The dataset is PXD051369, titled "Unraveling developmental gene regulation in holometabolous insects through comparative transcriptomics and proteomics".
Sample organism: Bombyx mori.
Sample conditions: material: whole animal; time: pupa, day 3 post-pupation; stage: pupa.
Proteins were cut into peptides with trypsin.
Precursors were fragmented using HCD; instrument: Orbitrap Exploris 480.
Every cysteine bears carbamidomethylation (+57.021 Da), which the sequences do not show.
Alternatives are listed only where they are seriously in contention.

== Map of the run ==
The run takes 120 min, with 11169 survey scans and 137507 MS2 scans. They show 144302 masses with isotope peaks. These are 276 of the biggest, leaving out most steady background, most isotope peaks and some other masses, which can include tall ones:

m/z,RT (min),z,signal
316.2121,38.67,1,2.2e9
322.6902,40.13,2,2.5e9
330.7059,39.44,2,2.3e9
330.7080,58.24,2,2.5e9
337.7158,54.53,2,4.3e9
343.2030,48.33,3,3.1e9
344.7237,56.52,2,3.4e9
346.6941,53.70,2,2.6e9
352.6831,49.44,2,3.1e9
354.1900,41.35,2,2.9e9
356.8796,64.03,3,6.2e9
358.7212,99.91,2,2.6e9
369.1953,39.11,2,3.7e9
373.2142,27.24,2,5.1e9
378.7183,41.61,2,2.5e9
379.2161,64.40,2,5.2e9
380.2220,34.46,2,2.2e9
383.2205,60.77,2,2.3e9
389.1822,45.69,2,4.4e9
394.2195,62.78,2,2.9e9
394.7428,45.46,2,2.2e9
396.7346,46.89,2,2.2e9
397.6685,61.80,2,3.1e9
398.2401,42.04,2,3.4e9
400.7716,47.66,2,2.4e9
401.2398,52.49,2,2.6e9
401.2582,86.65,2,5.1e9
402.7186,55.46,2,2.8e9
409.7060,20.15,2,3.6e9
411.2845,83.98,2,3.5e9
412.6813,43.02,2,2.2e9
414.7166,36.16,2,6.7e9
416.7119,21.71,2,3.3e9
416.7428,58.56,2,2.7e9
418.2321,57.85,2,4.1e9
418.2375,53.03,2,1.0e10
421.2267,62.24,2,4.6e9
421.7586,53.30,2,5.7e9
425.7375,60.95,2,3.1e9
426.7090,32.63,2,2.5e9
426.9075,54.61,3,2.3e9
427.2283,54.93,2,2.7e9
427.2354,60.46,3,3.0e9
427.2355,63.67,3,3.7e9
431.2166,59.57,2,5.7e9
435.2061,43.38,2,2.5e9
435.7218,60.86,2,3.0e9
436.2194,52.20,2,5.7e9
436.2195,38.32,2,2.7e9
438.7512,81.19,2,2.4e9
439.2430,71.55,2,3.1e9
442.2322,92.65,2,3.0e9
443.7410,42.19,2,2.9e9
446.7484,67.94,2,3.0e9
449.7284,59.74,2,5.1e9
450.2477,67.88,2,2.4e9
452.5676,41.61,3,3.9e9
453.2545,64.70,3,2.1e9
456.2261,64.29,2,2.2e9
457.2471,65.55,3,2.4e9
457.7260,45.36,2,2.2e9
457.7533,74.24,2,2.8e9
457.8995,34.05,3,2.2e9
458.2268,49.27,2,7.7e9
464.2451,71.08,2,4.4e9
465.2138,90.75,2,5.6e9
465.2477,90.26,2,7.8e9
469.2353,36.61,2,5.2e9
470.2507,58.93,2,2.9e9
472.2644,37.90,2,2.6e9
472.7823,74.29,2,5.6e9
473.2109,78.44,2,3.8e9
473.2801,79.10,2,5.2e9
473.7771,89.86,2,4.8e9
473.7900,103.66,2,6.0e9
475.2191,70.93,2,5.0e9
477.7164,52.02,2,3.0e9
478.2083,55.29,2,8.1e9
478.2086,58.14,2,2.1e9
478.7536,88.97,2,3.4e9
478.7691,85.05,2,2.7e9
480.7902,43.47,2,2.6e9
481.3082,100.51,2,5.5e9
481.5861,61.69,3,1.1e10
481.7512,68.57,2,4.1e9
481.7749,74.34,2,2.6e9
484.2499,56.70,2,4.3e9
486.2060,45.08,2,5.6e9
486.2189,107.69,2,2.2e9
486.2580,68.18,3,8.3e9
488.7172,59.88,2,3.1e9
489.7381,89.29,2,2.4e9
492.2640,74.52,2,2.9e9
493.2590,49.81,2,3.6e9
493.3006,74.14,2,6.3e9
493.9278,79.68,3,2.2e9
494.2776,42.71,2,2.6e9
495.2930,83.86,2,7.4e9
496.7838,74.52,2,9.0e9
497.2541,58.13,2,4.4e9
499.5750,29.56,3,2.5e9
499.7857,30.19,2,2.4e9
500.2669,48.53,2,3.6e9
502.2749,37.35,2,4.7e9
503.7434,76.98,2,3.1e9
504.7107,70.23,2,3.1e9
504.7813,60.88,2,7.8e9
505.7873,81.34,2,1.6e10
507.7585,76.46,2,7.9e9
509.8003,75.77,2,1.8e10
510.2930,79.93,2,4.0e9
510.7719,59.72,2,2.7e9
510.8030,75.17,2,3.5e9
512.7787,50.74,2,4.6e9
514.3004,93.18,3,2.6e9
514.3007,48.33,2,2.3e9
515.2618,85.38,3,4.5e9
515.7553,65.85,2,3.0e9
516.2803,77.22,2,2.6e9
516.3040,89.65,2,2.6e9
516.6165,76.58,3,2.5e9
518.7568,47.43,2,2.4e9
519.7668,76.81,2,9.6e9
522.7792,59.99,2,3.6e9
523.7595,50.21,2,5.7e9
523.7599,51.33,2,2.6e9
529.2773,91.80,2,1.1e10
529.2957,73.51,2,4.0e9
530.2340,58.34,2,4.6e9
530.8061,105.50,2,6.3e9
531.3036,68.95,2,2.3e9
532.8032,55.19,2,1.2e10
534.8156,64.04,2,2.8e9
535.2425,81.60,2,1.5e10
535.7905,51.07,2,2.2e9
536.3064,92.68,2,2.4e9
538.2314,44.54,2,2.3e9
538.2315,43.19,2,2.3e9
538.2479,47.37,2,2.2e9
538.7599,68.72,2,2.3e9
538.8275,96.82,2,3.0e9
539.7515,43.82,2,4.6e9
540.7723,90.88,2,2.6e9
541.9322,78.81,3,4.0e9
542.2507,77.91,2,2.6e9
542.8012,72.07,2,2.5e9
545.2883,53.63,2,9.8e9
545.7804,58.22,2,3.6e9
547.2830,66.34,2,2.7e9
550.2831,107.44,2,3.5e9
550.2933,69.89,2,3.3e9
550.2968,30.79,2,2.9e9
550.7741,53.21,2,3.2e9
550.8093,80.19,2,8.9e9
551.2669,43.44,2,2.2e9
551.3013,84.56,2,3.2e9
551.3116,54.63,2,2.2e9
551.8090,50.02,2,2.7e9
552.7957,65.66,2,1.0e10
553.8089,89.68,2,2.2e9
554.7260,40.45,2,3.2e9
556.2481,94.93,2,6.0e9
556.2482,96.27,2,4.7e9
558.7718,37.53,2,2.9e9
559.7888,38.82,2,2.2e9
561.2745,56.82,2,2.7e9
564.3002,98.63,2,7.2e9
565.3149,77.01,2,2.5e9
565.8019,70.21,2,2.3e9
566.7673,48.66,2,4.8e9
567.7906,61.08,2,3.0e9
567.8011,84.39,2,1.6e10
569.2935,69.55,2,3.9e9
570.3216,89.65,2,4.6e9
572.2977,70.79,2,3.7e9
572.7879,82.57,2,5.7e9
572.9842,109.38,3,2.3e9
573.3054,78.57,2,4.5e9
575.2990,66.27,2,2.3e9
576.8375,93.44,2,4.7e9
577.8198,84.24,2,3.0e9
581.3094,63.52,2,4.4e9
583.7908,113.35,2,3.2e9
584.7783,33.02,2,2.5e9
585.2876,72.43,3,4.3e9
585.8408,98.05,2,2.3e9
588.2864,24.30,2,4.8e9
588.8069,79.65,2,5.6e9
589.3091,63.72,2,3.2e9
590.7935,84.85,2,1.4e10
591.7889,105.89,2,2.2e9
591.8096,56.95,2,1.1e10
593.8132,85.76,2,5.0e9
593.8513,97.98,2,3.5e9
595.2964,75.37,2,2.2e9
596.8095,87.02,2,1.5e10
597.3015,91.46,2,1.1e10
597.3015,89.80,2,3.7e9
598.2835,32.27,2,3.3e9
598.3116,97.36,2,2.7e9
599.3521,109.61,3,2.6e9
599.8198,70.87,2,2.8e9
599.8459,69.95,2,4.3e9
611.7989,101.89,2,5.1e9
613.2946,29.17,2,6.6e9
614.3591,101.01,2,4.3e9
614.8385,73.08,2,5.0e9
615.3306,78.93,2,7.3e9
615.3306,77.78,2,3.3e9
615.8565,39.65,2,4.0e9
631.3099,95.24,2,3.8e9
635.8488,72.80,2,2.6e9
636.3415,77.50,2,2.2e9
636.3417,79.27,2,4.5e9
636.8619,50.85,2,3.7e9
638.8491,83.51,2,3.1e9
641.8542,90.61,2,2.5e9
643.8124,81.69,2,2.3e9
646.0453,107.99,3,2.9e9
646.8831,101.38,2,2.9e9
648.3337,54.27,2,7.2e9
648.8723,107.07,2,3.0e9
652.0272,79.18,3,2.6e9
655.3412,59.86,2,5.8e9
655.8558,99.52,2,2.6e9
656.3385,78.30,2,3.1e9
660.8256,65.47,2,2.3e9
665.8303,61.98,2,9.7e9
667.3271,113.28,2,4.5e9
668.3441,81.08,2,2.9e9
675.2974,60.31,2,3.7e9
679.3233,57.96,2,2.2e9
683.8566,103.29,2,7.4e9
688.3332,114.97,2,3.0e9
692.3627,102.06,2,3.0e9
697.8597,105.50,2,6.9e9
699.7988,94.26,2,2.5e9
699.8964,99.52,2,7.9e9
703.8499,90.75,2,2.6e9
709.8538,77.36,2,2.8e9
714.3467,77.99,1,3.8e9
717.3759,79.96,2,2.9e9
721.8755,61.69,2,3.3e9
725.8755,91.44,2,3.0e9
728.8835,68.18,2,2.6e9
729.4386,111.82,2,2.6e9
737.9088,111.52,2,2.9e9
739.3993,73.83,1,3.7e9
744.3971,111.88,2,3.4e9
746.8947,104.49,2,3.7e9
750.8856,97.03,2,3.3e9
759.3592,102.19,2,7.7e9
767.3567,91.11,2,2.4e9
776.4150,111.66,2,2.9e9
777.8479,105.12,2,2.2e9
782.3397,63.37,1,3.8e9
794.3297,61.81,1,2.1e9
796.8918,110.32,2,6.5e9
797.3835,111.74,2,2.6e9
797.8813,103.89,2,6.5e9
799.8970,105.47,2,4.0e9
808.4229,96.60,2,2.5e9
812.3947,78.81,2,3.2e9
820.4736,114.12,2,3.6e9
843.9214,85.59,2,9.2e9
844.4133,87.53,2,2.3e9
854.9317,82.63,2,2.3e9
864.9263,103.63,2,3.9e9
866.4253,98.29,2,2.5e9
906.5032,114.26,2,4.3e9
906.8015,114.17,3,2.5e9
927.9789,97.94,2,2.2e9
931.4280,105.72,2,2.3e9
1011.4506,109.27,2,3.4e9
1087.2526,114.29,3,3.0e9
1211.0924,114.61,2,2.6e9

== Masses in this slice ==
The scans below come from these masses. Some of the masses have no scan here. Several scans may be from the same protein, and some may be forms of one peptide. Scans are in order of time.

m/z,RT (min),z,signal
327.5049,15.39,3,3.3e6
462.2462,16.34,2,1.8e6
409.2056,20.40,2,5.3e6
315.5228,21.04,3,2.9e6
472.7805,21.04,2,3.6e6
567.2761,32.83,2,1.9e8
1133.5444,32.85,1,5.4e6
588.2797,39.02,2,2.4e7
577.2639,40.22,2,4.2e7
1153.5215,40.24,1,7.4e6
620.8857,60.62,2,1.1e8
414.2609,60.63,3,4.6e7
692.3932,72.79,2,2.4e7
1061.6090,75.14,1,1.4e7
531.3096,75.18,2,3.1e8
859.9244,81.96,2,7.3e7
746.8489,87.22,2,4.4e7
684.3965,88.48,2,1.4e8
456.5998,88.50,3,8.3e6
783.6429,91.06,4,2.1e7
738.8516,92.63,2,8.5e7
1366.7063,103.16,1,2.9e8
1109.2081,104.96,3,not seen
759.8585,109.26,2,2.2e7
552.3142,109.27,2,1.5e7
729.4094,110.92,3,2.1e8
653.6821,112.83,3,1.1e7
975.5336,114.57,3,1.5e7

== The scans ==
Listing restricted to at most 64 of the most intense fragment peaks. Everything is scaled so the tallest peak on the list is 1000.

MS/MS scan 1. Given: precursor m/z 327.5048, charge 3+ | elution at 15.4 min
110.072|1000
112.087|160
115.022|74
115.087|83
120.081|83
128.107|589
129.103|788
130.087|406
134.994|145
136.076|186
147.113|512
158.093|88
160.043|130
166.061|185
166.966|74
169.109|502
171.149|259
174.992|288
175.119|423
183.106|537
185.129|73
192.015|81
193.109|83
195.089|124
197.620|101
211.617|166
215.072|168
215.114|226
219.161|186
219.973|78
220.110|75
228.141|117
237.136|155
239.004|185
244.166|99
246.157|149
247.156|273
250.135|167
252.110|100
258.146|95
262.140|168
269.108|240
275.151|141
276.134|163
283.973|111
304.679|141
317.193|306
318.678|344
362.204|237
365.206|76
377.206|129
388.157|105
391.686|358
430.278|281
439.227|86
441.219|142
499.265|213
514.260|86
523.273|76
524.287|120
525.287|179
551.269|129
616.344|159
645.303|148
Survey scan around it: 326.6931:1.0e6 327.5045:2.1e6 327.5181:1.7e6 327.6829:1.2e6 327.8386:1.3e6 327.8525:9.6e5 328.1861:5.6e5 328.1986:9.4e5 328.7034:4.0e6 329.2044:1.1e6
Peak labels: imm H (110.072); y1-H2O (129.103); y1-NH3 (130.087); y1 (147.113); a2 (171.149); y2-H2O (258.146); y3 (377.206); y6^2 (391.686); y7^2 (441.219); y4 (514.260); y5 (645.303)
Peptide call: VVHMHTEK - 0.99
Source protein: Acetyl-CoA hydrolase (A0A8R2AN42)

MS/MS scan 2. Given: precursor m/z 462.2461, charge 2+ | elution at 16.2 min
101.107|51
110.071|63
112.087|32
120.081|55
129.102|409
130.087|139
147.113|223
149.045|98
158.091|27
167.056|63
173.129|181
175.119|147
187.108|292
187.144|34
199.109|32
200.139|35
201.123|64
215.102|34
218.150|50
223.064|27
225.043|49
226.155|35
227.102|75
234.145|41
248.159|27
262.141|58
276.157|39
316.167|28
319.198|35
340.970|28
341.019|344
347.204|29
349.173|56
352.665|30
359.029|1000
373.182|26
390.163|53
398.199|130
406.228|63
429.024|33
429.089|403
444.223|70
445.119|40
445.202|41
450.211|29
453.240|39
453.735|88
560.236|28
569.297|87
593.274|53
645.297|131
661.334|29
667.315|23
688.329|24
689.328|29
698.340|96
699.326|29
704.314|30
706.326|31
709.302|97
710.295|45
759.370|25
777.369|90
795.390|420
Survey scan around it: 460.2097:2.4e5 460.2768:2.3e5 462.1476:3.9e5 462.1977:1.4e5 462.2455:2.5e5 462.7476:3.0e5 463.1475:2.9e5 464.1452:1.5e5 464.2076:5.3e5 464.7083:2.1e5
Peak labels: a1 (101.107); y1-H2O (129.102); y1-NH3 (130.087); y1 (147.113); y2-H2O (200.139); y2-NH3 (201.123); y2 (218.150); b2 (226.155); y3 (319.198); int(PEY) (390.163); y7^2 (398.199); y4 (406.228); parent-H2O^2 (453.240); parent-NH3^2 (453.735); y5 (569.297); b6-H2O (688.329); y6 (698.340); b7-H2O (759.370); b7 (777.369); y7 (795.390)
Peptide call: KPEYSTAK - 0.99
Source protein: Acetyl-CoA hydrolase (A0A8R2AN42)

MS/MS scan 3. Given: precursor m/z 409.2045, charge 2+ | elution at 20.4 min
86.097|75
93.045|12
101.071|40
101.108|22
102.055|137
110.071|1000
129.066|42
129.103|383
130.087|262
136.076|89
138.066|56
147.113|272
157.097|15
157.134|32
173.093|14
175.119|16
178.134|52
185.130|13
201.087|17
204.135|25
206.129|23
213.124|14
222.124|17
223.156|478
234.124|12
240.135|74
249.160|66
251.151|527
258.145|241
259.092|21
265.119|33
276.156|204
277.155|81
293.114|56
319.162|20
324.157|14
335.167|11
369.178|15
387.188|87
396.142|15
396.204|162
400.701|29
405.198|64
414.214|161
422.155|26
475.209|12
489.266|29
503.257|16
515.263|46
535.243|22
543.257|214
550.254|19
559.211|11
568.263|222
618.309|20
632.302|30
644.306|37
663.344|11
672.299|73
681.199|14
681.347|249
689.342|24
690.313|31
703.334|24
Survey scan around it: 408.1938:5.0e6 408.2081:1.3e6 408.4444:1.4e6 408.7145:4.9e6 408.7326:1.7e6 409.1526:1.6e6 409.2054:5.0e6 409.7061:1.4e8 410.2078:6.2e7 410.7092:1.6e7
Peak labels: a2 (101.071); imm K (101.108); imm E (102.055); b2 (129.066); y1-H2O (129.103); y1-NH3 (130.087); y1 (147.113); y2 (204.135); y3 (319.162); y5 (489.266); y6 (618.309); y7 (689.342)
Peptide call: GAAEAVDGK - 0.90
Source protein: Acetyl-CoA hydrolase (A0A8R2AN42)

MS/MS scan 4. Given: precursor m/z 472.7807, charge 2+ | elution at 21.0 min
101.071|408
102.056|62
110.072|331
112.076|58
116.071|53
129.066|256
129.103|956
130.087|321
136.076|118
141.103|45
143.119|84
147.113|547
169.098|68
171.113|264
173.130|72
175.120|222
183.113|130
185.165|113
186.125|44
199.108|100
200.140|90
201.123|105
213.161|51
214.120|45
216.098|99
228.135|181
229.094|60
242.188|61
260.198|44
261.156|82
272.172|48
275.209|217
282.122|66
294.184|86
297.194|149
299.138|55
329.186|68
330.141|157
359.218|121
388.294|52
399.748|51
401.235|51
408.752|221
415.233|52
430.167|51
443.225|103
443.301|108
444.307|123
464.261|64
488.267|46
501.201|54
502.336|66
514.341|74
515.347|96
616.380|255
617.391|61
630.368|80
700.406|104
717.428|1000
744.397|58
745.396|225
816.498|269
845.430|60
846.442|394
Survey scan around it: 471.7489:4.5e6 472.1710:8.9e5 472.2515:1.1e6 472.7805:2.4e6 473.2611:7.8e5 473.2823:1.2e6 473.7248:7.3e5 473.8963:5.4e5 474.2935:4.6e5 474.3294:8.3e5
Peak labels: a2 (101.071); b2 (129.066); y1-H2O (129.103); y1-NH3 (130.087); int(AV-CO) (143.119); y1 (147.113); int(AV) (171.113); int(VT-CO) (173.130); int(VT-H2O) (183.113); a3 (200.140); int(VT) (201.123); int(TN) (216.098); b3 (228.135); int(NN) (229.094); int(LK) (242.188); y2 (275.209); b4 (329.186); int(TNN) (330.141); y6^2 (359.218); y3 (388.294); y7-H2O^2 (399.748); y7^2 (408.752); a5 (415.233); b5 (443.225); y4 (502.336); y5 (616.380); y6-NH3 (700.406); y6 (717.428); y7 (816.498)
Peptide call: GAVTNNLKK - 0.99
Source protein: Acetyl-CoA hydrolase (A0A8R2AN42)

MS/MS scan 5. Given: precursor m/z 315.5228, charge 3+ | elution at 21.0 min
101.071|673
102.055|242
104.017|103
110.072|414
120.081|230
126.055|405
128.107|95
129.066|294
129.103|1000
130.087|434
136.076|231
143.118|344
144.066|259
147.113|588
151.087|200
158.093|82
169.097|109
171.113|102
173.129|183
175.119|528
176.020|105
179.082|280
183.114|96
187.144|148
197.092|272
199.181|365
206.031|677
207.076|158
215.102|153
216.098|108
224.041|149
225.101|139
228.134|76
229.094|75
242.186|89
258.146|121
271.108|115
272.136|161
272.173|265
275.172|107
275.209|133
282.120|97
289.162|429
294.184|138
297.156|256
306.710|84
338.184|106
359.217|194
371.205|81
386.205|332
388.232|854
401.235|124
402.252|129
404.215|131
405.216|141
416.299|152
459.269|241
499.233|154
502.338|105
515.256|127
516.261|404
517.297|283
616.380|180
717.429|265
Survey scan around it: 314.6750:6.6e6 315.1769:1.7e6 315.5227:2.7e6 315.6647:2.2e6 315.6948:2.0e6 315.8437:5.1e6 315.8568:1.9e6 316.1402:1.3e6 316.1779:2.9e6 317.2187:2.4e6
The same neutral mass as scan 4, at another charge and at about the same time. Recurring here: scan 4's b2, b3, y1, y2, y4, y5, y6 and y6^2.
Peak labels: a2 (101.071); b2 (129.066); y1-H2O (129.103); y1-NH3 (130.087); y1 (147.113); b3 (228.134); y2 (275.209); y6^2 (359.217); y4 (502.338); y5 (616.380); y6 (717.429)
Peptide call: GAVTNNLKK - 0.99
Source protein: Acetyl-CoA hydrolase (A0A8R2AN42)

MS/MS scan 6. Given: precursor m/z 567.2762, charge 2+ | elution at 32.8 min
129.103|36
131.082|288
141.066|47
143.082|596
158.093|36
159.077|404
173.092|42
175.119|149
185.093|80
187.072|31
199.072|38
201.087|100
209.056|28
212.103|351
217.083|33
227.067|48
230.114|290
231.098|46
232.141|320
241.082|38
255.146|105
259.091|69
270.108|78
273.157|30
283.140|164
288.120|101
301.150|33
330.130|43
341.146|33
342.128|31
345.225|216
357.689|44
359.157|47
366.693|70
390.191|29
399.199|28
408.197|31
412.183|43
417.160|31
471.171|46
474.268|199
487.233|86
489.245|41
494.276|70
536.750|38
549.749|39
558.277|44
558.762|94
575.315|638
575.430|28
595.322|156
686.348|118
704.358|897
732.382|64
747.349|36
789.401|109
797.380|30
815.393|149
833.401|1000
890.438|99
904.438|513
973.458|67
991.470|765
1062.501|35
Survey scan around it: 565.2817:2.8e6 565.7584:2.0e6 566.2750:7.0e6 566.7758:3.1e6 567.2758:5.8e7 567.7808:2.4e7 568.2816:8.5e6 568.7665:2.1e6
Peak labels: int(AS-CO) (131.082); int(AS-H2O) (141.066); b2 (143.082); y1-NH3 (158.093); int(AS) (159.077); int(AE-CO) (173.092); y1 (175.119); int(AE) (201.087); b3-H2O (212.103); b3 (230.114); int(ET) (231.098); y2 (232.141); int(EE-H2O) (241.082); int(EE) (259.091); int(SAE-H2O) (270.108); a4 (273.157); b4-H2O (283.140); int(SAE) (288.120); b4 (301.150); int(AEE) (330.130); y3 (345.225); int(ASAE) (359.157); y7-H2O^2 (408.197); b5-H2O (412.183); int(SAEE) (417.160); y4 (474.268); y9-H2O^2 (487.233); parent-H2O^2 (558.277); parent-NH3^2 (558.762); y5 (575.315); y6-H2O (686.348); y6 (704.358); y7-H2O (815.393); y7 (833.401); y8 (904.438); y9-H2O (973.458); y9 (991.470); y10 (1062.501)
Peptide call: AASAEETEIGR - 0.99
Source protein: Acetyl-CoA hydrolase (A0A8R2AN42)

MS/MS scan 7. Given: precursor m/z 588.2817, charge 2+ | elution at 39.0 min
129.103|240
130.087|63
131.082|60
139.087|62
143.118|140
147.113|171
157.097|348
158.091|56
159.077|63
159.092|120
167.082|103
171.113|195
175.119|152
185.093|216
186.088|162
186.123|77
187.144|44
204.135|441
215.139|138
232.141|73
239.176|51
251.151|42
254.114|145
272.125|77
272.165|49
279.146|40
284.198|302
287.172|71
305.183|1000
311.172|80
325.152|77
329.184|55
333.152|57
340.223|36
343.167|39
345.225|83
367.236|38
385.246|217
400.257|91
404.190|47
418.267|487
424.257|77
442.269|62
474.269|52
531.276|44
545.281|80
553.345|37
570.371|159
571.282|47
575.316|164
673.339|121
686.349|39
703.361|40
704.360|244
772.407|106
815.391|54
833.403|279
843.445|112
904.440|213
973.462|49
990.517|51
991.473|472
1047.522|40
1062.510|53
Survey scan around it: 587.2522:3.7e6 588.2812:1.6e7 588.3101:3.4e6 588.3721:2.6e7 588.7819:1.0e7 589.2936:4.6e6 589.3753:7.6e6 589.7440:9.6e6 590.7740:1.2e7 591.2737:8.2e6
Compared with scan 6, the neutral mass is about 42.01 Da heavier. Shared peaks include that scan's y3, y4, y5, y6, y7, y8, y9 and y10. Shifted by that mass: scan 6's b2 to 185.093, b3 to 272.125.
Peak labels: a2 (157.097); y1-NH3 (158.091); b2-H2O (167.082); y1 (175.119); b2 (185.093); y2 (232.141); b3-H2O (254.114); b3 (272.125); b4-H2O (325.152); y3 (345.225); y4 (474.269); y5 (575.316); y6-H2O (686.349); y6 (704.360); y7-H2O (815.391); y7 (833.403); y8 (904.440); y9-H2O (973.462); y9 (991.473); y10 (1062.510)
Peptide call: (ac)-AASAEETEIGR - 0.80
Source protein: Acetyl-CoA hydrolase (A0A8R2AN42), if the peptide is right

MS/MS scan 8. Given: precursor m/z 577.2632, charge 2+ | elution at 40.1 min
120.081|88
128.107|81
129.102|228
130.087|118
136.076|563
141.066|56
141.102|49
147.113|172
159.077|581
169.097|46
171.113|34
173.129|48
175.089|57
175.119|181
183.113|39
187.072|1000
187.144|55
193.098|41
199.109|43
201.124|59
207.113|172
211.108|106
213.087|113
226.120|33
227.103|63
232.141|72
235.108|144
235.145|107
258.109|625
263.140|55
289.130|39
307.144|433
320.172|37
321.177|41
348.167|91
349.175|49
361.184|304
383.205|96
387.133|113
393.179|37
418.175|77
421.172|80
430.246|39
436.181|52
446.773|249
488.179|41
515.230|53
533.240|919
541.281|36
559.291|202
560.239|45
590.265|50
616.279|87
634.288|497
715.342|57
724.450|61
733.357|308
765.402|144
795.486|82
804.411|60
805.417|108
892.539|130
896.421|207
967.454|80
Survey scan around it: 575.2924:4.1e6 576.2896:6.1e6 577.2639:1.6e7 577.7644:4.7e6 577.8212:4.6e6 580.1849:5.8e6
Peak labels: y1-H2O (129.102); y1-NH3 (130.087); imm Y (136.076); y1 (147.113); a2 (159.077); int(TP-CO) (171.113); int(VT-CO) (173.129); int(VT-H2O) (183.113); b2 (187.072); int(TP) (199.109); int(VT) (201.124); int(AY-CO) (207.113); int(PE) (227.103); int(AY) (235.108); int(YV-CO) (235.145); b3 (258.109); int(YV) (263.140); y2 (307.144); int(PEC) (387.133); a4 (393.179); y3-H2O (418.175); b4 (421.172); int(TPEC) (488.179); y4-H2O (515.230); y4 (533.240); y5-H2O (616.279); y5 (634.288); y6-H2O (715.342); y6 (733.357); y7 (896.421); y8 (967.454)
Peptide call: DAAYVTPECK - 0.99
Source protein: Acetyl-CoA hydrolase (A0A8R2AN42)

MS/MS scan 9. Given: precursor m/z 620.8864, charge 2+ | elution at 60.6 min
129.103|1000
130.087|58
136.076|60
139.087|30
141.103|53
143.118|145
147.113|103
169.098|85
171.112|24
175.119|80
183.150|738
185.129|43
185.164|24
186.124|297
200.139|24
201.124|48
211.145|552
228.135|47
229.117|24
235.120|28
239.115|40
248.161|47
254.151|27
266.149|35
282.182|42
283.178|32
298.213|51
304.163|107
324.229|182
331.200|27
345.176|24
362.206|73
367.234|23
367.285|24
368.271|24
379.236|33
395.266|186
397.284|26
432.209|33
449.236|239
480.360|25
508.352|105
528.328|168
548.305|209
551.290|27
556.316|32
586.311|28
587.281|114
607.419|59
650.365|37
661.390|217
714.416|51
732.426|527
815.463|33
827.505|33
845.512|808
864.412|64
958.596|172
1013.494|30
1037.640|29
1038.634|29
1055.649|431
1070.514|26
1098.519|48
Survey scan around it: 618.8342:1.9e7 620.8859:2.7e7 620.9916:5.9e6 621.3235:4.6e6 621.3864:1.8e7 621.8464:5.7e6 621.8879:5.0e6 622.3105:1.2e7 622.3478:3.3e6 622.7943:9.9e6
Peak labels: y1-H2O (129.103); y1-NH3 (130.087); y1 (147.113); b2-NH3 (169.098); int(PI-CO) (183.150); int(IA) (185.129); b2 (186.124); int(PI) (211.145); y2 (248.161); b3-NH3 (266.149); b6-NH3^2 (282.182); b3 (283.178); int(IIA) (298.213); int(PII) (324.229); y6^2 (331.200); y3-NH3 (345.176); y3 (362.206); b4-NH3 (379.236); int(PIIA) (395.266); int(IALV) (397.284); y4-NH3 (432.209); y4 (449.236); int(PIIAL) (508.352); y10^2 (528.328); y5 (548.305); int(PIIALV) (607.419); y6 (661.390); y7-H2O (714.416); y7 (732.426); y8-H2O (827.505); y8 (845.512); y9 (958.596); y10-H2O (1037.640); y10-H2O+i (1038.634); y10 (1055.649)
Peptide call: GKPIIALVSNTK - 0.99
Source protein: Acetyl-CoA hydrolase (A0A8R2AN42)

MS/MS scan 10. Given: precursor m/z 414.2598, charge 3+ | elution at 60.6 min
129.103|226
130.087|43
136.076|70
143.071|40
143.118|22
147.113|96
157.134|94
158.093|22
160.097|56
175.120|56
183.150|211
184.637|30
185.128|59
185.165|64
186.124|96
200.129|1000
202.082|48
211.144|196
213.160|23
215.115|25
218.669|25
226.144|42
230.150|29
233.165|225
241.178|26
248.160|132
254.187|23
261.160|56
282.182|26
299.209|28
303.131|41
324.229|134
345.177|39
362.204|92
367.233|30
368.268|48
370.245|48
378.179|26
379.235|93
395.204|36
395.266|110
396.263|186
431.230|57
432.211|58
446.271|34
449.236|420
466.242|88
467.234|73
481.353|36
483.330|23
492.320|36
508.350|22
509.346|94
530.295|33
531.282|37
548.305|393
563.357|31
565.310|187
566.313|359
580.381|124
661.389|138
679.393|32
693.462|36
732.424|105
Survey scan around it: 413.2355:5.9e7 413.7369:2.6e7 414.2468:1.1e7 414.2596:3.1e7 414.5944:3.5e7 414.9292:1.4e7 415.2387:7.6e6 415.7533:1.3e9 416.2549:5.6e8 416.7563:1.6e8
Same neutral mass as scan 9, in a different charge state and at about the same time. Recurring here: scan 9's b2, y1, y2, y3, y4, y5, y6 and y7.
Peak labels: y1-H2O (129.103); y1-NH3 (130.087); y1 (147.113); b2 (186.124); y2-H2O (230.150); y2 (248.160); b6-NH3^2 (282.182); int(SNT) (303.131); int(PII) (324.229); y3-NH3 (345.177); y3 (362.204); a4 (368.268); b4-NH3 (379.235); int(PIIA) (395.266); b4 (396.263); y4-H2O (431.230); y4-NH3 (432.211); y4 (449.236); a5 (481.353); b5-NH3 (492.320); int(PIIAL) (508.350); b5 (509.346); y5-H2O (530.295); y5-NH3 (531.282); y5 (548.305); b6-NH3 (563.357); b6 (580.381); y6 (661.389); b7 (693.462); y7 (732.424)
Peptide call: GKPIIALVSNTK - 0.99
Source protein: Acetyl-CoA hydrolase (A0A8R2AN42)

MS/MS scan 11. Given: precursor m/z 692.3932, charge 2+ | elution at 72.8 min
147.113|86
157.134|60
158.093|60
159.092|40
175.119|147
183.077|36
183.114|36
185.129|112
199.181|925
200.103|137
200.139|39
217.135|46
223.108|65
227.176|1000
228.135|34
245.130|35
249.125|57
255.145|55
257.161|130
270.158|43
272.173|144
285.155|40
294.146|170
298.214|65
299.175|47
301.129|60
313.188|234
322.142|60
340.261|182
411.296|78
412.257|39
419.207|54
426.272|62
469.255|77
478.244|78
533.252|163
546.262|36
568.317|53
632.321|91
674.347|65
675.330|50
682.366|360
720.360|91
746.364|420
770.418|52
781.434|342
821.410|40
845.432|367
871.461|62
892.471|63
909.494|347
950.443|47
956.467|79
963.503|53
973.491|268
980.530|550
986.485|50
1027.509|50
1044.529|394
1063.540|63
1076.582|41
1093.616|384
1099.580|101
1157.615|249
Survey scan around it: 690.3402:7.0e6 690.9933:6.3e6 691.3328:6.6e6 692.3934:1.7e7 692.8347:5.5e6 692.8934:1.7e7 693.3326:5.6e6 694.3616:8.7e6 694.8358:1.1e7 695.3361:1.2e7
Peak labels: int(IA-CO) (157.134); y1-NH3 (158.093); y1 (175.119); int(IA) (185.129); a2 (199.181); int(AQ) (200.103); int(QV-CO) (200.139); b2 (227.176); int(QV) (228.135); y2-NH3 (255.145); y2 (272.173); int(IIA) (298.214); int(AQV) (299.175); int(IAQ) (313.188); b3 (340.261); b4 (411.296); int(IAQV) (412.257); y3 (419.207); int(IIAQ) (426.272); y4-CH4SO (469.255); y4 (533.252); y5 (632.321); y6-CH4SO (682.366); y6 (746.364); y7-CH4SO (781.434); y7 (845.432); y8-CH4SO (909.494); y8-NH3 (956.467); y8 (973.491); y9-CH4SO (980.530); y9-NH3 (1027.509); y9 (1044.529); y10-CH4SO (1093.616); y10 (1157.615)
Peptide call: IIIAQVNVNM(ox)PR - 0.99
Source protein: Acetyl-CoA hydrolase (A0A8R2AN42)

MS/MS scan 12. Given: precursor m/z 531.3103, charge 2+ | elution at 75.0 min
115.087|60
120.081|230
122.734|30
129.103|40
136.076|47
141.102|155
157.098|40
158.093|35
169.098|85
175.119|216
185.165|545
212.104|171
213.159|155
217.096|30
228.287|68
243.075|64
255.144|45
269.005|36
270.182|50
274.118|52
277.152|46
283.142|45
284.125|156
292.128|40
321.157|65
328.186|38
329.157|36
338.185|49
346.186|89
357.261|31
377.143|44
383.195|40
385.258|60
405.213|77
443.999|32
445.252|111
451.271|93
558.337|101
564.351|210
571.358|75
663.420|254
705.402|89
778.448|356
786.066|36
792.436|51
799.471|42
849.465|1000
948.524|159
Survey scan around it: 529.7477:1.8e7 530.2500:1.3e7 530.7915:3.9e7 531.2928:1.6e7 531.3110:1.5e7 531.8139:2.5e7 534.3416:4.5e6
Peak labels: imm F (120.081); int(VG-CO) (129.103); int(VG) (157.098); y1-NH3 (158.093); y1 (175.119); a2 (185.165); b2 (213.159); b3 (270.182); int(GSF-H2O) (274.118); int(GSF) (292.128); y3-NH3 (329.157); y3 (346.186); int(GSFL) (405.213); y4 (445.252); y5 (558.337); y6 (705.402); y7 (792.436); y8 (849.465); y9 (948.524)
Peptide call: IVGSFLVGNR - 0.99
Source protein: Acetyl-CoA hydrolase (A0A8R2AN42)
Probable co-eluting peptide: GGPADVILYR (2+, m/z 530.79): b3 (212.104); b4 (283.142); y2 (338.185); y3 (451.271); y4 (564.351); y5 (663.420); y6 (778.448)

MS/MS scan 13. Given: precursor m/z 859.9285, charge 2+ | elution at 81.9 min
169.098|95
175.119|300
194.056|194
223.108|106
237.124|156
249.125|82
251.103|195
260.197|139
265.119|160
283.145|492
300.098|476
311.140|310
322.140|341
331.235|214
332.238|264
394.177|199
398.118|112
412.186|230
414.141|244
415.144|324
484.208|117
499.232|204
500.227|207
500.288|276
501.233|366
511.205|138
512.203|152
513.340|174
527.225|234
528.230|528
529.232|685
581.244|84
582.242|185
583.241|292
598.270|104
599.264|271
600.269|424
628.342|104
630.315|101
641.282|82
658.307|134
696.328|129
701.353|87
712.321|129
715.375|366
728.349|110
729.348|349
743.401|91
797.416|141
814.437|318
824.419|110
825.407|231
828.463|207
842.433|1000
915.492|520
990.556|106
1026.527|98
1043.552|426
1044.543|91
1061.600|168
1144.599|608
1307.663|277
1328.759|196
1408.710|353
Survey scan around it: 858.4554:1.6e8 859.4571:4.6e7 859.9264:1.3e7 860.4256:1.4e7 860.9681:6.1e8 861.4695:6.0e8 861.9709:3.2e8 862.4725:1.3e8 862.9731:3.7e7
Peak labels: y1 (175.119); a2 (283.145); b2 (311.140); b3-H2O (394.177); b3 (412.186); y4 (500.288); y5 (628.342); y6 (715.375); y7 (828.463); y8 (915.492); y9-NH3 (1026.527); y9 (1043.552); y10 (1144.599); y11 (1307.663); y12 (1408.710)
Peptide call: YFTYTQSLSQPLDR - 0.99
Source protein: Acetyl-CoA hydrolase (A0A8R2AN42)

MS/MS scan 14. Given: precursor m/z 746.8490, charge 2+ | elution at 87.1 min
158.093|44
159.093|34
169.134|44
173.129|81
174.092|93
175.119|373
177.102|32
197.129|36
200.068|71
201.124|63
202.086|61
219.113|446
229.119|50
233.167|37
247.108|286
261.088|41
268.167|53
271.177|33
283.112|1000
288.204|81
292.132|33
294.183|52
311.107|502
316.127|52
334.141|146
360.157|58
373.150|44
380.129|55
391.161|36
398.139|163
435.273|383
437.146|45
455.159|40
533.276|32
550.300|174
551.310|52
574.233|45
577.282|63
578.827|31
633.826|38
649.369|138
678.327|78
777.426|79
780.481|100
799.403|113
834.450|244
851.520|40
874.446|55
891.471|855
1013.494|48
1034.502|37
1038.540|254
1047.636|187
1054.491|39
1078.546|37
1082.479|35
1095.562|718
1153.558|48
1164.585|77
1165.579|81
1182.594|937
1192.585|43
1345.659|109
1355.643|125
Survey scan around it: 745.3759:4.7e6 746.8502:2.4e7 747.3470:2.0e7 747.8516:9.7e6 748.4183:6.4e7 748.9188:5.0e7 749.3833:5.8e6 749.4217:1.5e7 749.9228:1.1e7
Peak labels: y1-NH3 (158.093); y1 (175.119); b2-CH4SO (247.108); y2-NH3 (271.177); a2 (283.112); y2 (288.204); int(SGF) (292.132); b2 (311.107); b3-CH4SO (334.141); b3-H2O (380.129); b4-CH4SO (391.161); b3 (398.139); y3 (435.273); b4-H2O (437.146); b4 (455.159); y4-NH3 (533.276); y4 (550.300); y5 (649.369); y6 (777.426); y7 (834.450); y8-NH3 (874.446); y8 (891.471); y9 (1038.540); y10 (1095.562); y11-H2O (1164.585); y11-H2O+i (1165.579); y11 (1182.594); y12 (1345.659)
Peptide call: M(ox)YSGFGGQVDFIR - 0.99
Source protein: Acetyl-CoA hydrolase (A0A8R2AN42)

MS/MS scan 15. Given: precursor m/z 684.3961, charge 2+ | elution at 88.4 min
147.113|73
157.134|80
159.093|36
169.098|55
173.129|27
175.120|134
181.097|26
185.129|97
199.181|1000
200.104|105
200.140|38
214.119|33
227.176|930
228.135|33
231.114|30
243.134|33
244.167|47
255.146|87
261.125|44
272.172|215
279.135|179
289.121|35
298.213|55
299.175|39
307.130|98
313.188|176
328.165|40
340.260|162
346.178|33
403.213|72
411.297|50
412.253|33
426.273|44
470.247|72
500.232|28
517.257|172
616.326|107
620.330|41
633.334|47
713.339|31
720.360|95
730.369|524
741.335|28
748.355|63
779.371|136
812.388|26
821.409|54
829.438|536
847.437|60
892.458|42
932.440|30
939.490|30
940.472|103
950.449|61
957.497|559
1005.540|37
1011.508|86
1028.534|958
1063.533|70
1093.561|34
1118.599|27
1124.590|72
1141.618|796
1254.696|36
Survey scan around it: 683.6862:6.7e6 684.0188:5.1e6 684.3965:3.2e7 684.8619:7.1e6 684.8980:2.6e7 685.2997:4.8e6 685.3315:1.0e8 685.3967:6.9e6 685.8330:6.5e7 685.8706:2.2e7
Against scan 11, this peptide measures about 15.99 Da lighter. The peaks in common include that scan's b2, b3, b4, y1 and y2. Shifted by that mass: scan 11's y3 to 403.213, y4 to 517.257, y5 to 616.326, y6 to 730.369, y7 to 829.438.
Peak labels: int(IA-CO) (157.134); y1 (175.120); int(IA) (185.129); a2 (199.181); int(AQ) (200.104); int(QV-CO) (200.140); int(VN) (214.119); b2 (227.176); int(QV) (228.135); y2-NH3 (255.146); y2 (272.172); int(IIA) (298.213); int(AQV) (299.175); int(IAQ) (313.188); int(NVN) (328.165); b3 (340.260); y3 (403.213); b4 (411.297); int(IIAQ) (426.273); y4-NH3 (500.232); y4 (517.257); y5 (616.326); y6-NH3 (713.339); y6 (730.369); y7 (829.438); y8-NH3 (940.472); y8 (957.497); y9-NH3 (1011.508); y9 (1028.534); y10-NH3 (1124.590); y10 (1141.618); y11 (1254.696)
Peptide call: IIIAQVNVNMPR - 0.99
Source protein: Acetyl-CoA hydrolase (A0A8R2AN42)

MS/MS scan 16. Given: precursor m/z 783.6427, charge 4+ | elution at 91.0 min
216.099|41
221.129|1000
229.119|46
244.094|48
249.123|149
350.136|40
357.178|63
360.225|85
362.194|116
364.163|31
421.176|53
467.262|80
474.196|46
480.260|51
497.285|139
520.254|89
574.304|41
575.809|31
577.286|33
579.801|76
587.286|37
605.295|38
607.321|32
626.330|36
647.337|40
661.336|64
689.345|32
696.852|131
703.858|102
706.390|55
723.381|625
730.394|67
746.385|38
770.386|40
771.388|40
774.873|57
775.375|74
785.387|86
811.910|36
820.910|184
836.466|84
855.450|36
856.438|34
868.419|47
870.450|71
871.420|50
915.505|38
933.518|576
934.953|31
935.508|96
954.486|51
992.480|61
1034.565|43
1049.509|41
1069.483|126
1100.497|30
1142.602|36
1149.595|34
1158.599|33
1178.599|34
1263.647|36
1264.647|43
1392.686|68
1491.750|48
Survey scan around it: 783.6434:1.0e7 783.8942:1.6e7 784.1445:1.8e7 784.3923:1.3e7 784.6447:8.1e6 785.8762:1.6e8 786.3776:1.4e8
Peak labels: int(NT) (216.099); a2 (221.129); int(ID) (229.119); int(GDA) (244.094); b2 (249.123); int(DYA) (350.136); int(GDAI) (357.178); y4 (360.225); y7^2 (362.194); int(PEH) (364.163); b4 (421.176); y9^2 (467.262); b5-H2O (474.196); y5-NH3 (480.260); y5 (497.285); int(PEHGV) (520.254); int(PLPEH) (574.304); b6-H2O (587.286); b6 (605.295); y6 (626.330); y13^2 (696.852); b13^2 (703.858); y7 (723.381); y14^2 (746.385); b14^2 (785.387); b15-H2O^2 (811.910); b15^2 (820.910); y8 (836.466); b8 (855.450); b16^2 (870.450); y9-H2O (915.505); y9 (933.518); b17^2 (934.953); b18^2 (992.480); y10 (1034.565); b19^2 (1049.509); b11 (1178.599); y12 (1263.647); y12+i (1264.647); y13 (1392.686); y14 (1491.750)
Peptide call: TFGDAIIHVSHIDYAVEDNTPLPEHGVGK - 0.99
Source protein: Acetyl-CoA hydrolase (A0A8R2AN42)

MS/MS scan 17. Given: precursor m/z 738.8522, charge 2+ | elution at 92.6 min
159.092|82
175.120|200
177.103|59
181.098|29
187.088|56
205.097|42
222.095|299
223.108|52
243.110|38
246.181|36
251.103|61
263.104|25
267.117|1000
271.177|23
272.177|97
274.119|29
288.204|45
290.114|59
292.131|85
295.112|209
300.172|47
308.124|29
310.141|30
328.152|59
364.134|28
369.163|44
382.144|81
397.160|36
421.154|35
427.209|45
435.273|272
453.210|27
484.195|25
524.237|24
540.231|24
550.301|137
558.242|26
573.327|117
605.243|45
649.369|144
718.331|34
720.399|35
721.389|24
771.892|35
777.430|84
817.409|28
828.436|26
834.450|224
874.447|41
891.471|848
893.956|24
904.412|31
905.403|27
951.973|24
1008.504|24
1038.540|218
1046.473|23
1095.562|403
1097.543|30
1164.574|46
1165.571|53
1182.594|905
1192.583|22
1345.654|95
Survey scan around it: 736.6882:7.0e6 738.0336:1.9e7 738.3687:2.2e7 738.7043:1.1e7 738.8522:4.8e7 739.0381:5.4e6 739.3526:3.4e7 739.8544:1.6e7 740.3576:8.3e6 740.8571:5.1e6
Relative to scan 14, this peptide measures about 15.99 Da lighter. Shared peaks include that scan's y5, y6, y7, y8, y9, y10, y11 and y12. Shifted by that mass: that scan's b2 to 295.112, b3 to 382.144.
Peak labels: y1 (175.120); int(GF-CO) (177.103); int(GF) (205.097); int(YS-CO) (223.108); int(GGQ) (243.110); int(YS) (251.103); int(DF) (263.104); a2 (267.117); y2-NH3 (271.177); int(SGF-H2O) (274.119); y2 (288.204); int(YSG-H2O) (290.114); int(SGF) (292.131); b2 (295.112); int(YSG) (308.124); b3-H2O (364.134); b3 (382.144); b4-H2O (421.154); y3 (435.273); y4 (550.301); y5 (649.369); y6 (777.430); y7 (834.450); y8-NH3 (874.447); y8 (891.471); y9 (1038.540); y10 (1095.562); y11-H2O (1164.574); y11-NH3 (1165.571); y11 (1182.594); y12 (1345.654)
Peptide call: MYSGFGGQVDFIR - 0.99
Source protein: Acetyl-CoA hydrolase (A0A8R2AN42)

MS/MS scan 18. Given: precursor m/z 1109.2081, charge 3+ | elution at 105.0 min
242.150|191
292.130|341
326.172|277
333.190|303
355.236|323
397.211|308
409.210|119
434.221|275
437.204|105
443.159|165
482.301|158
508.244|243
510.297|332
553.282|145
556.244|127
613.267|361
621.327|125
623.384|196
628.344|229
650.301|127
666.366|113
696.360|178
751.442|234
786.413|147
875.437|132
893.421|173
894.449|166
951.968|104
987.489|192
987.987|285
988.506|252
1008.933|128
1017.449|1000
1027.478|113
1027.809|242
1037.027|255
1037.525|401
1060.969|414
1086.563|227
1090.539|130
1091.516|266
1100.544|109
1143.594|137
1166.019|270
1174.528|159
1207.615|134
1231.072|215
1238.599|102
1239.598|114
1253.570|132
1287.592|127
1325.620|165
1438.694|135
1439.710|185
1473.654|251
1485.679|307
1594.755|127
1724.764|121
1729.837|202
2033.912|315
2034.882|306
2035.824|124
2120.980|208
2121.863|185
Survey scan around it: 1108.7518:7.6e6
Peak labels: int(PDI) (326.172); b3 (355.236); int(PDIA) (397.211); y3 (434.221); int(PDIAL) (510.297); int(PDIALI) (623.384); b7 (751.442); y8 (893.421); y18-NH3^2 (1008.933); y18^2 (1017.449); y19^2 (1060.969); y21-NH3^2 (1166.019); y21^2 (1174.528); b22-H2O^2 (1207.615); y22^2 (1231.072); y11 (1253.570); y13 (1473.654); y15 (1724.764); y18 (2033.912)
Peptide call: IIQPDIALIQVSPPDNHGYCSLGTSVDCVR as its M+1 isotope - 0.90
Source protein: Acetyl-CoA hydrolase (A0A8R2AN42)

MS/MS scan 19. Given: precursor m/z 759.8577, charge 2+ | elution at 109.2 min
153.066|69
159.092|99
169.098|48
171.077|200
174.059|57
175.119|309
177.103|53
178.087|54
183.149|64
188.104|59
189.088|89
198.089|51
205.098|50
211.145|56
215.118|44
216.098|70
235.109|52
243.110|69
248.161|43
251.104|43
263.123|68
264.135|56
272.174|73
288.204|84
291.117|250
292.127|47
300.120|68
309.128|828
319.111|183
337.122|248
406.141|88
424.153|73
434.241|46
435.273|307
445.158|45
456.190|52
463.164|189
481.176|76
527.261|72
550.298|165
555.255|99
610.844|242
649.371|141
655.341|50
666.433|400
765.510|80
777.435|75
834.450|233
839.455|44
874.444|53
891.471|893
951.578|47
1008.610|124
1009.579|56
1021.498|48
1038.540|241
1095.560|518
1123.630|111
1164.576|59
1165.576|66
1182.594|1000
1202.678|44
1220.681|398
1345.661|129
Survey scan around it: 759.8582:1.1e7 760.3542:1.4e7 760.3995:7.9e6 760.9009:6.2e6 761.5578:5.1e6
Against scan 14, the neutral mass is about 26.02 Da heavier. Recurring here: scan 14's y5, y6, y7, y8, y9, y10, y11 and y12. Shifted by that mass: that scan's b2 to 337.122, b3 to 424.153, b4 to 481.176.
Peak labels: b1 (174.059); y1 (175.119); int(GF-CO) (177.103); int(GF) (205.098); int(GGQ) (243.110); int(YS) (251.104); y2 (288.204); a2 (309.128); b2-H2O (319.111); b2 (337.122); b3-H2O (406.141); b3 (424.153); y3 (435.273); b4-H2O (463.164); b4 (481.176); y4 (550.298); y5 (649.371); y6 (777.435); y7 (834.450); y8-NH3 (874.444); y8 (891.471); y9 (1038.540); y10 (1095.560); y11-H2O (1164.576); y11-NH3 (1165.576); y11 (1182.594); y12 (1345.661)
Peptide call: (+26)-M(ox)YSGFGGQVDFIR - 0.90
Source protein: Acetyl-CoA hydrolase (A0A8R2AN42)

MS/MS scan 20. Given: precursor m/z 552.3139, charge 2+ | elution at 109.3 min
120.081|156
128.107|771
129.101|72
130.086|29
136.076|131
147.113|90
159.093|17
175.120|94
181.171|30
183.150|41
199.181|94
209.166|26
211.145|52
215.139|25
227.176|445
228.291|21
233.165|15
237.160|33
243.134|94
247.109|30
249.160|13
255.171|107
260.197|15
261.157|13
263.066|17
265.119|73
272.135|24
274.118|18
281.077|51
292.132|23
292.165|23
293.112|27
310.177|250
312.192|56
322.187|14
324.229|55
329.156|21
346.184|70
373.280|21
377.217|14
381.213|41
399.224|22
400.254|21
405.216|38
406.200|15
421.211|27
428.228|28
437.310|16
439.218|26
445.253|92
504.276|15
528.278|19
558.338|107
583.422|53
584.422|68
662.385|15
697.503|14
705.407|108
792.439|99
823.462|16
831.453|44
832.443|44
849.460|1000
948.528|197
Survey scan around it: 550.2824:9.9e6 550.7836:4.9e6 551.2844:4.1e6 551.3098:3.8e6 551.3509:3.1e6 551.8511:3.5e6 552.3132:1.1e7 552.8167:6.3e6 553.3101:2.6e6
Relative to scan 12, this peptide measures about 42.01 Da heavier. The peaks in common include that scan's y1, y3, y4, y5, y6, y7, y8 and y9. Moved by the same mass: scan 12's b2 to 255.171, b3 to 312.192.
Peak labels: imm F (120.081); a1 (128.107); y1 (175.120); a2 (227.176); b2-H2O (237.160); b2 (255.171); y2-NH3 (272.135); int(GSF-H2O) (274.118); int(GSF) (292.132); b3 (312.192); y3-NH3 (329.156); y3 (346.184); b4-H2O (381.213); b4 (399.224); int(GSFL) (405.216); y4-NH3 (428.228); y4 (445.253); b5-H2O (528.278); y5 (558.338); y6 (705.407); y7 (792.439); y8-H2O (831.453); y8 (849.460); y9 (948.528)
Peptide call: (ac)-IVGSFLVGNR - 0.85
Source protein: Acetyl-CoA hydrolase (A0A8R2AN42)

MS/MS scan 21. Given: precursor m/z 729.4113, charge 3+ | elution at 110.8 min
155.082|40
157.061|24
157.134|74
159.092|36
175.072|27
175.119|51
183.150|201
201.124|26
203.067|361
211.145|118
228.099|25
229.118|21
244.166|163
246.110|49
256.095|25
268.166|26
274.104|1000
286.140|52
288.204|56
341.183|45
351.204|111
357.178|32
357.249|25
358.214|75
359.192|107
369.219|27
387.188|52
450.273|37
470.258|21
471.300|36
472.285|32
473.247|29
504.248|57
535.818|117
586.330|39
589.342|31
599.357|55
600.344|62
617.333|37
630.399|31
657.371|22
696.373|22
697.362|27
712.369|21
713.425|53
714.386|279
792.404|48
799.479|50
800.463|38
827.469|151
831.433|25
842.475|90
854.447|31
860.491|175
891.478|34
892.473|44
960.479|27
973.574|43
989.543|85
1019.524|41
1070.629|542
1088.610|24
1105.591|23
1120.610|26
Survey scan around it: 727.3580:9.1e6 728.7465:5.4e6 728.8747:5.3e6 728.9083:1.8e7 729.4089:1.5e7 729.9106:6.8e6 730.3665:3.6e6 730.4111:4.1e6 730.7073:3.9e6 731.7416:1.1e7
Peak labels: y2 (244.166); int(SDA-H2O) (256.095); int(SDA) (274.104); int(LQD) (357.178); y3 (357.249); int(PIF) (358.214); int(SVAE) (387.188); int(IPIF) (471.300); int(FLQD) (504.248); y9^2 (535.818); int(PIFLQ) (599.357); y5 (600.344); y6 (713.425); int(PIFLQD) (714.386); y7-H2O (842.475); y7 (860.491); y16-NH3^2 (891.478); y8 (973.574); y9 (1070.629)
Peptide call: KSVAEGRSDAIPIFLQDIPK as its M+2 isotope - 0.90
Source protein: Acetyl-CoA hydrolase (A0A8R2AN42)

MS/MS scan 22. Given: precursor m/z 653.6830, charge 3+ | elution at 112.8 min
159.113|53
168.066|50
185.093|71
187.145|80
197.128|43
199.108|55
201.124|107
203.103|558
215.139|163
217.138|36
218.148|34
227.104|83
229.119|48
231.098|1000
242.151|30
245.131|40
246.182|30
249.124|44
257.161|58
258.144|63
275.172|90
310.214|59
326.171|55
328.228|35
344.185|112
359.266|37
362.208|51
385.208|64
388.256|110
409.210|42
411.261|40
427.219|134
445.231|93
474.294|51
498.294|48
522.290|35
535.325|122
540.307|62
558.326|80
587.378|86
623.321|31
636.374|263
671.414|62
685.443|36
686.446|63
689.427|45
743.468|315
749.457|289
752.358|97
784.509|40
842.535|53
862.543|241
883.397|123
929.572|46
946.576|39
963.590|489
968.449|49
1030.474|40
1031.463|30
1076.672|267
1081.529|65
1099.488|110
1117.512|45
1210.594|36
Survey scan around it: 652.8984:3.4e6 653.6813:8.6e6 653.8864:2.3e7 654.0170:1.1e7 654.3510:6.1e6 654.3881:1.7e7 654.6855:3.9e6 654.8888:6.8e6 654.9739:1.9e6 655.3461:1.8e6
Peak labels: a2 (201.124); b2 (229.119); y2 (246.182); a3 (258.144); y3 (359.266); y4 (474.294); y5 (587.378); b6 (623.321); y6 (686.446); y7 (743.468); b7 (752.358); y8 (842.535); b8 (883.397); y9 (929.572); b9 (1030.474); b10-H2O (1099.488); b10 (1117.512)
Peptide call: DLGIHSEMFSVGVIDLVK - 0.99
Source protein: Acetyl-CoA hydrolase (A0A8R2AN42)
Probable co-eluting peptide: TEITLLTFLQK (2+, m/z 653.89): b2 (231.098); y2 (275.172); b3 (344.185); y3 (388.256); b4 (445.231); y4 (535.325); y5 (636.374); y6 (749.457); y7 (862.543); y8 (963.590); y9 (1076.672)

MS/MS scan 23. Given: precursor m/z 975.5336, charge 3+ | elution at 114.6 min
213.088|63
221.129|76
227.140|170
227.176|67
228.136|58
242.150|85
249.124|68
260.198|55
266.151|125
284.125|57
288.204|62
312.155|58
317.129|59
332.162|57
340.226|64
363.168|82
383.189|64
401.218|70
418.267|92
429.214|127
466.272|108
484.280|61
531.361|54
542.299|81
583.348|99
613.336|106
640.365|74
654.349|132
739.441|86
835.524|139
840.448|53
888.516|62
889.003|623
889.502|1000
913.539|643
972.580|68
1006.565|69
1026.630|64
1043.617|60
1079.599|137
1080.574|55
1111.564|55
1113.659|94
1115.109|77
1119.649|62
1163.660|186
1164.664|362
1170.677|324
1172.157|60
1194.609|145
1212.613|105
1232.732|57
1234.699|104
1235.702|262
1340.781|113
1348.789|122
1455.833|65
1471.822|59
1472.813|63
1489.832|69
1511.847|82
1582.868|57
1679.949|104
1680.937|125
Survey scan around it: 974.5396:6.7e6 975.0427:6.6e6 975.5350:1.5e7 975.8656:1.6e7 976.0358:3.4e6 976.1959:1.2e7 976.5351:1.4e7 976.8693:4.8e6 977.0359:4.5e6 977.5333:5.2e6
Peak labels: b2 (227.176); int(GIG) (228.136); y2 (260.198); int(PDA) (284.125); int(QMG) (317.129); y4 (418.267); b6 (640.365); b7 (739.441); y9 (913.539); y10 (1026.630); b11 (1111.564); y11 (1113.659); y12 (1170.677); b12-H2O (1194.609); b12 (1212.613); y14 (1340.781); y15 (1471.822); y15+i (1472.813); y16-NH3 (1582.868)
Peptide call: LIGENLVEDGATLQMGIGSIPDAVLSALK - 0.90
Source protein: Acetyl-CoA hydrolase (A0A8R2AN42)

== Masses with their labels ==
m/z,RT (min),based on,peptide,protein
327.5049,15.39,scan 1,VVHMHTEK,Acetyl-CoA hydrolase (A0A8R2AN42)
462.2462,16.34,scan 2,KPEYSTAK,Acetyl-CoA hydrolase (A0A8R2AN42)
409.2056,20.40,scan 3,GAAEAVDGK,Acetyl-CoA hydrolase (A0A8R2AN42)
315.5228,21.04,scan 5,GAVTNNLKK,Acetyl-CoA hydrolase (A0A8R2AN42)
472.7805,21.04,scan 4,GAVTNNLKK,Acetyl-CoA hydrolase (A0A8R2AN42)
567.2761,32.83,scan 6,AASAEETEIGR,Acetyl-CoA hydrolase (A0A8R2AN42)
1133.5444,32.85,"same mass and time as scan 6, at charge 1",AASAEETEIGR,Acetyl-CoA hydrolase (A0A8R2AN42)
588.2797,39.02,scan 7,(ac)-AASAEETEIGR (uncertain),"Acetyl-CoA hydrolase (A0A8R2AN42), if the peptide is right"
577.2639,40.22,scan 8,DAAYVTPECK,Acetyl-CoA hydrolase (A0A8R2AN42)
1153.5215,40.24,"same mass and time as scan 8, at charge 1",DAAYVTPECK,Acetyl-CoA hydrolase (A0A8R2AN42)
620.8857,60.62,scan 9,GKPIIALVSNTK,Acetyl-CoA hydrolase (A0A8R2AN42)
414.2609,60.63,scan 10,GKPIIALVSNTK,Acetyl-CoA hydrolase (A0A8R2AN42)
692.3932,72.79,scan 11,IIIAQVNVNM(ox)PR,Acetyl-CoA hydrolase (A0A8R2AN42)
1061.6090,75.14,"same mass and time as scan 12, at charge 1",IVGSFLVGNR,Acetyl-CoA hydrolase (A0A8R2AN42)
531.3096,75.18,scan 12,IVGSFLVGNR,Acetyl-CoA hydrolase (A0A8R2AN42)
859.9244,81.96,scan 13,YFTYTQSLSQPLDR,Acetyl-CoA hydrolase (A0A8R2AN42)
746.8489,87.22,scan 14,M(ox)YSGFGGQVDFIR,Acetyl-CoA hydrolase (A0A8R2AN42)
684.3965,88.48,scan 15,IIIAQVNVNMPR,Acetyl-CoA hydrolase (A0A8R2AN42)
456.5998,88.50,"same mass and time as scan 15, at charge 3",IIIAQVNVNMPR,Acetyl-CoA hydrolase (A0A8R2AN42)
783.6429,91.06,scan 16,TFGDAIIHVSHIDYAVEDNTPLPEHGVGK,Acetyl-CoA hydrolase (A0A8R2AN42)
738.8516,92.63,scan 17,MYSGFGGQVDFIR,Acetyl-CoA hydrolase (A0A8R2AN42)
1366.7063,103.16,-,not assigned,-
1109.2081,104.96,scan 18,IIQPDIALIQVSPPDNHGYCSLGTSVDCVR as its M+1 isotope,Acetyl-CoA hydrolase (A0A8R2AN42)
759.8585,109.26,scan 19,(+26)-M(ox)YSGFGGQVDFIR,Acetyl-CoA hydrolase (A0A8R2AN42)
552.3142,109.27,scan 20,(ac)-IVGSFLVGNR,Acetyl-CoA hydrolase (A0A8R2AN42)
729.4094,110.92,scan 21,KSVAEGRSDAIPIFLQDIPK as its M+2 isotope,Acetyl-CoA hydrolase (A0A8R2AN42)
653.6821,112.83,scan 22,DLGIHSEMFSVGVIDLVK,Acetyl-CoA hydrolase (A0A8R2AN42)
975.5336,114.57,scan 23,LIGENLVEDGATLQMGIGSIPDAVLSALK,Acetyl-CoA hydrolase (A0A8R2AN42)

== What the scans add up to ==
- Scans 1, 2, 3, 4, 5, 6, 8, 9, 10, 11, 12, 13, 14, 15, 16, 17, 18, 19, 20, 21, 22 and 23: 16 peptides of Acetyl-CoA hydrolase (A0A8R2AN42). These scans cover residues 32-53, 96-113, 129-148, 154-183, 191-271, 275-292, 294-302, 308-317 and 373-406 of its 479 residues. Scan 7 may belong here too.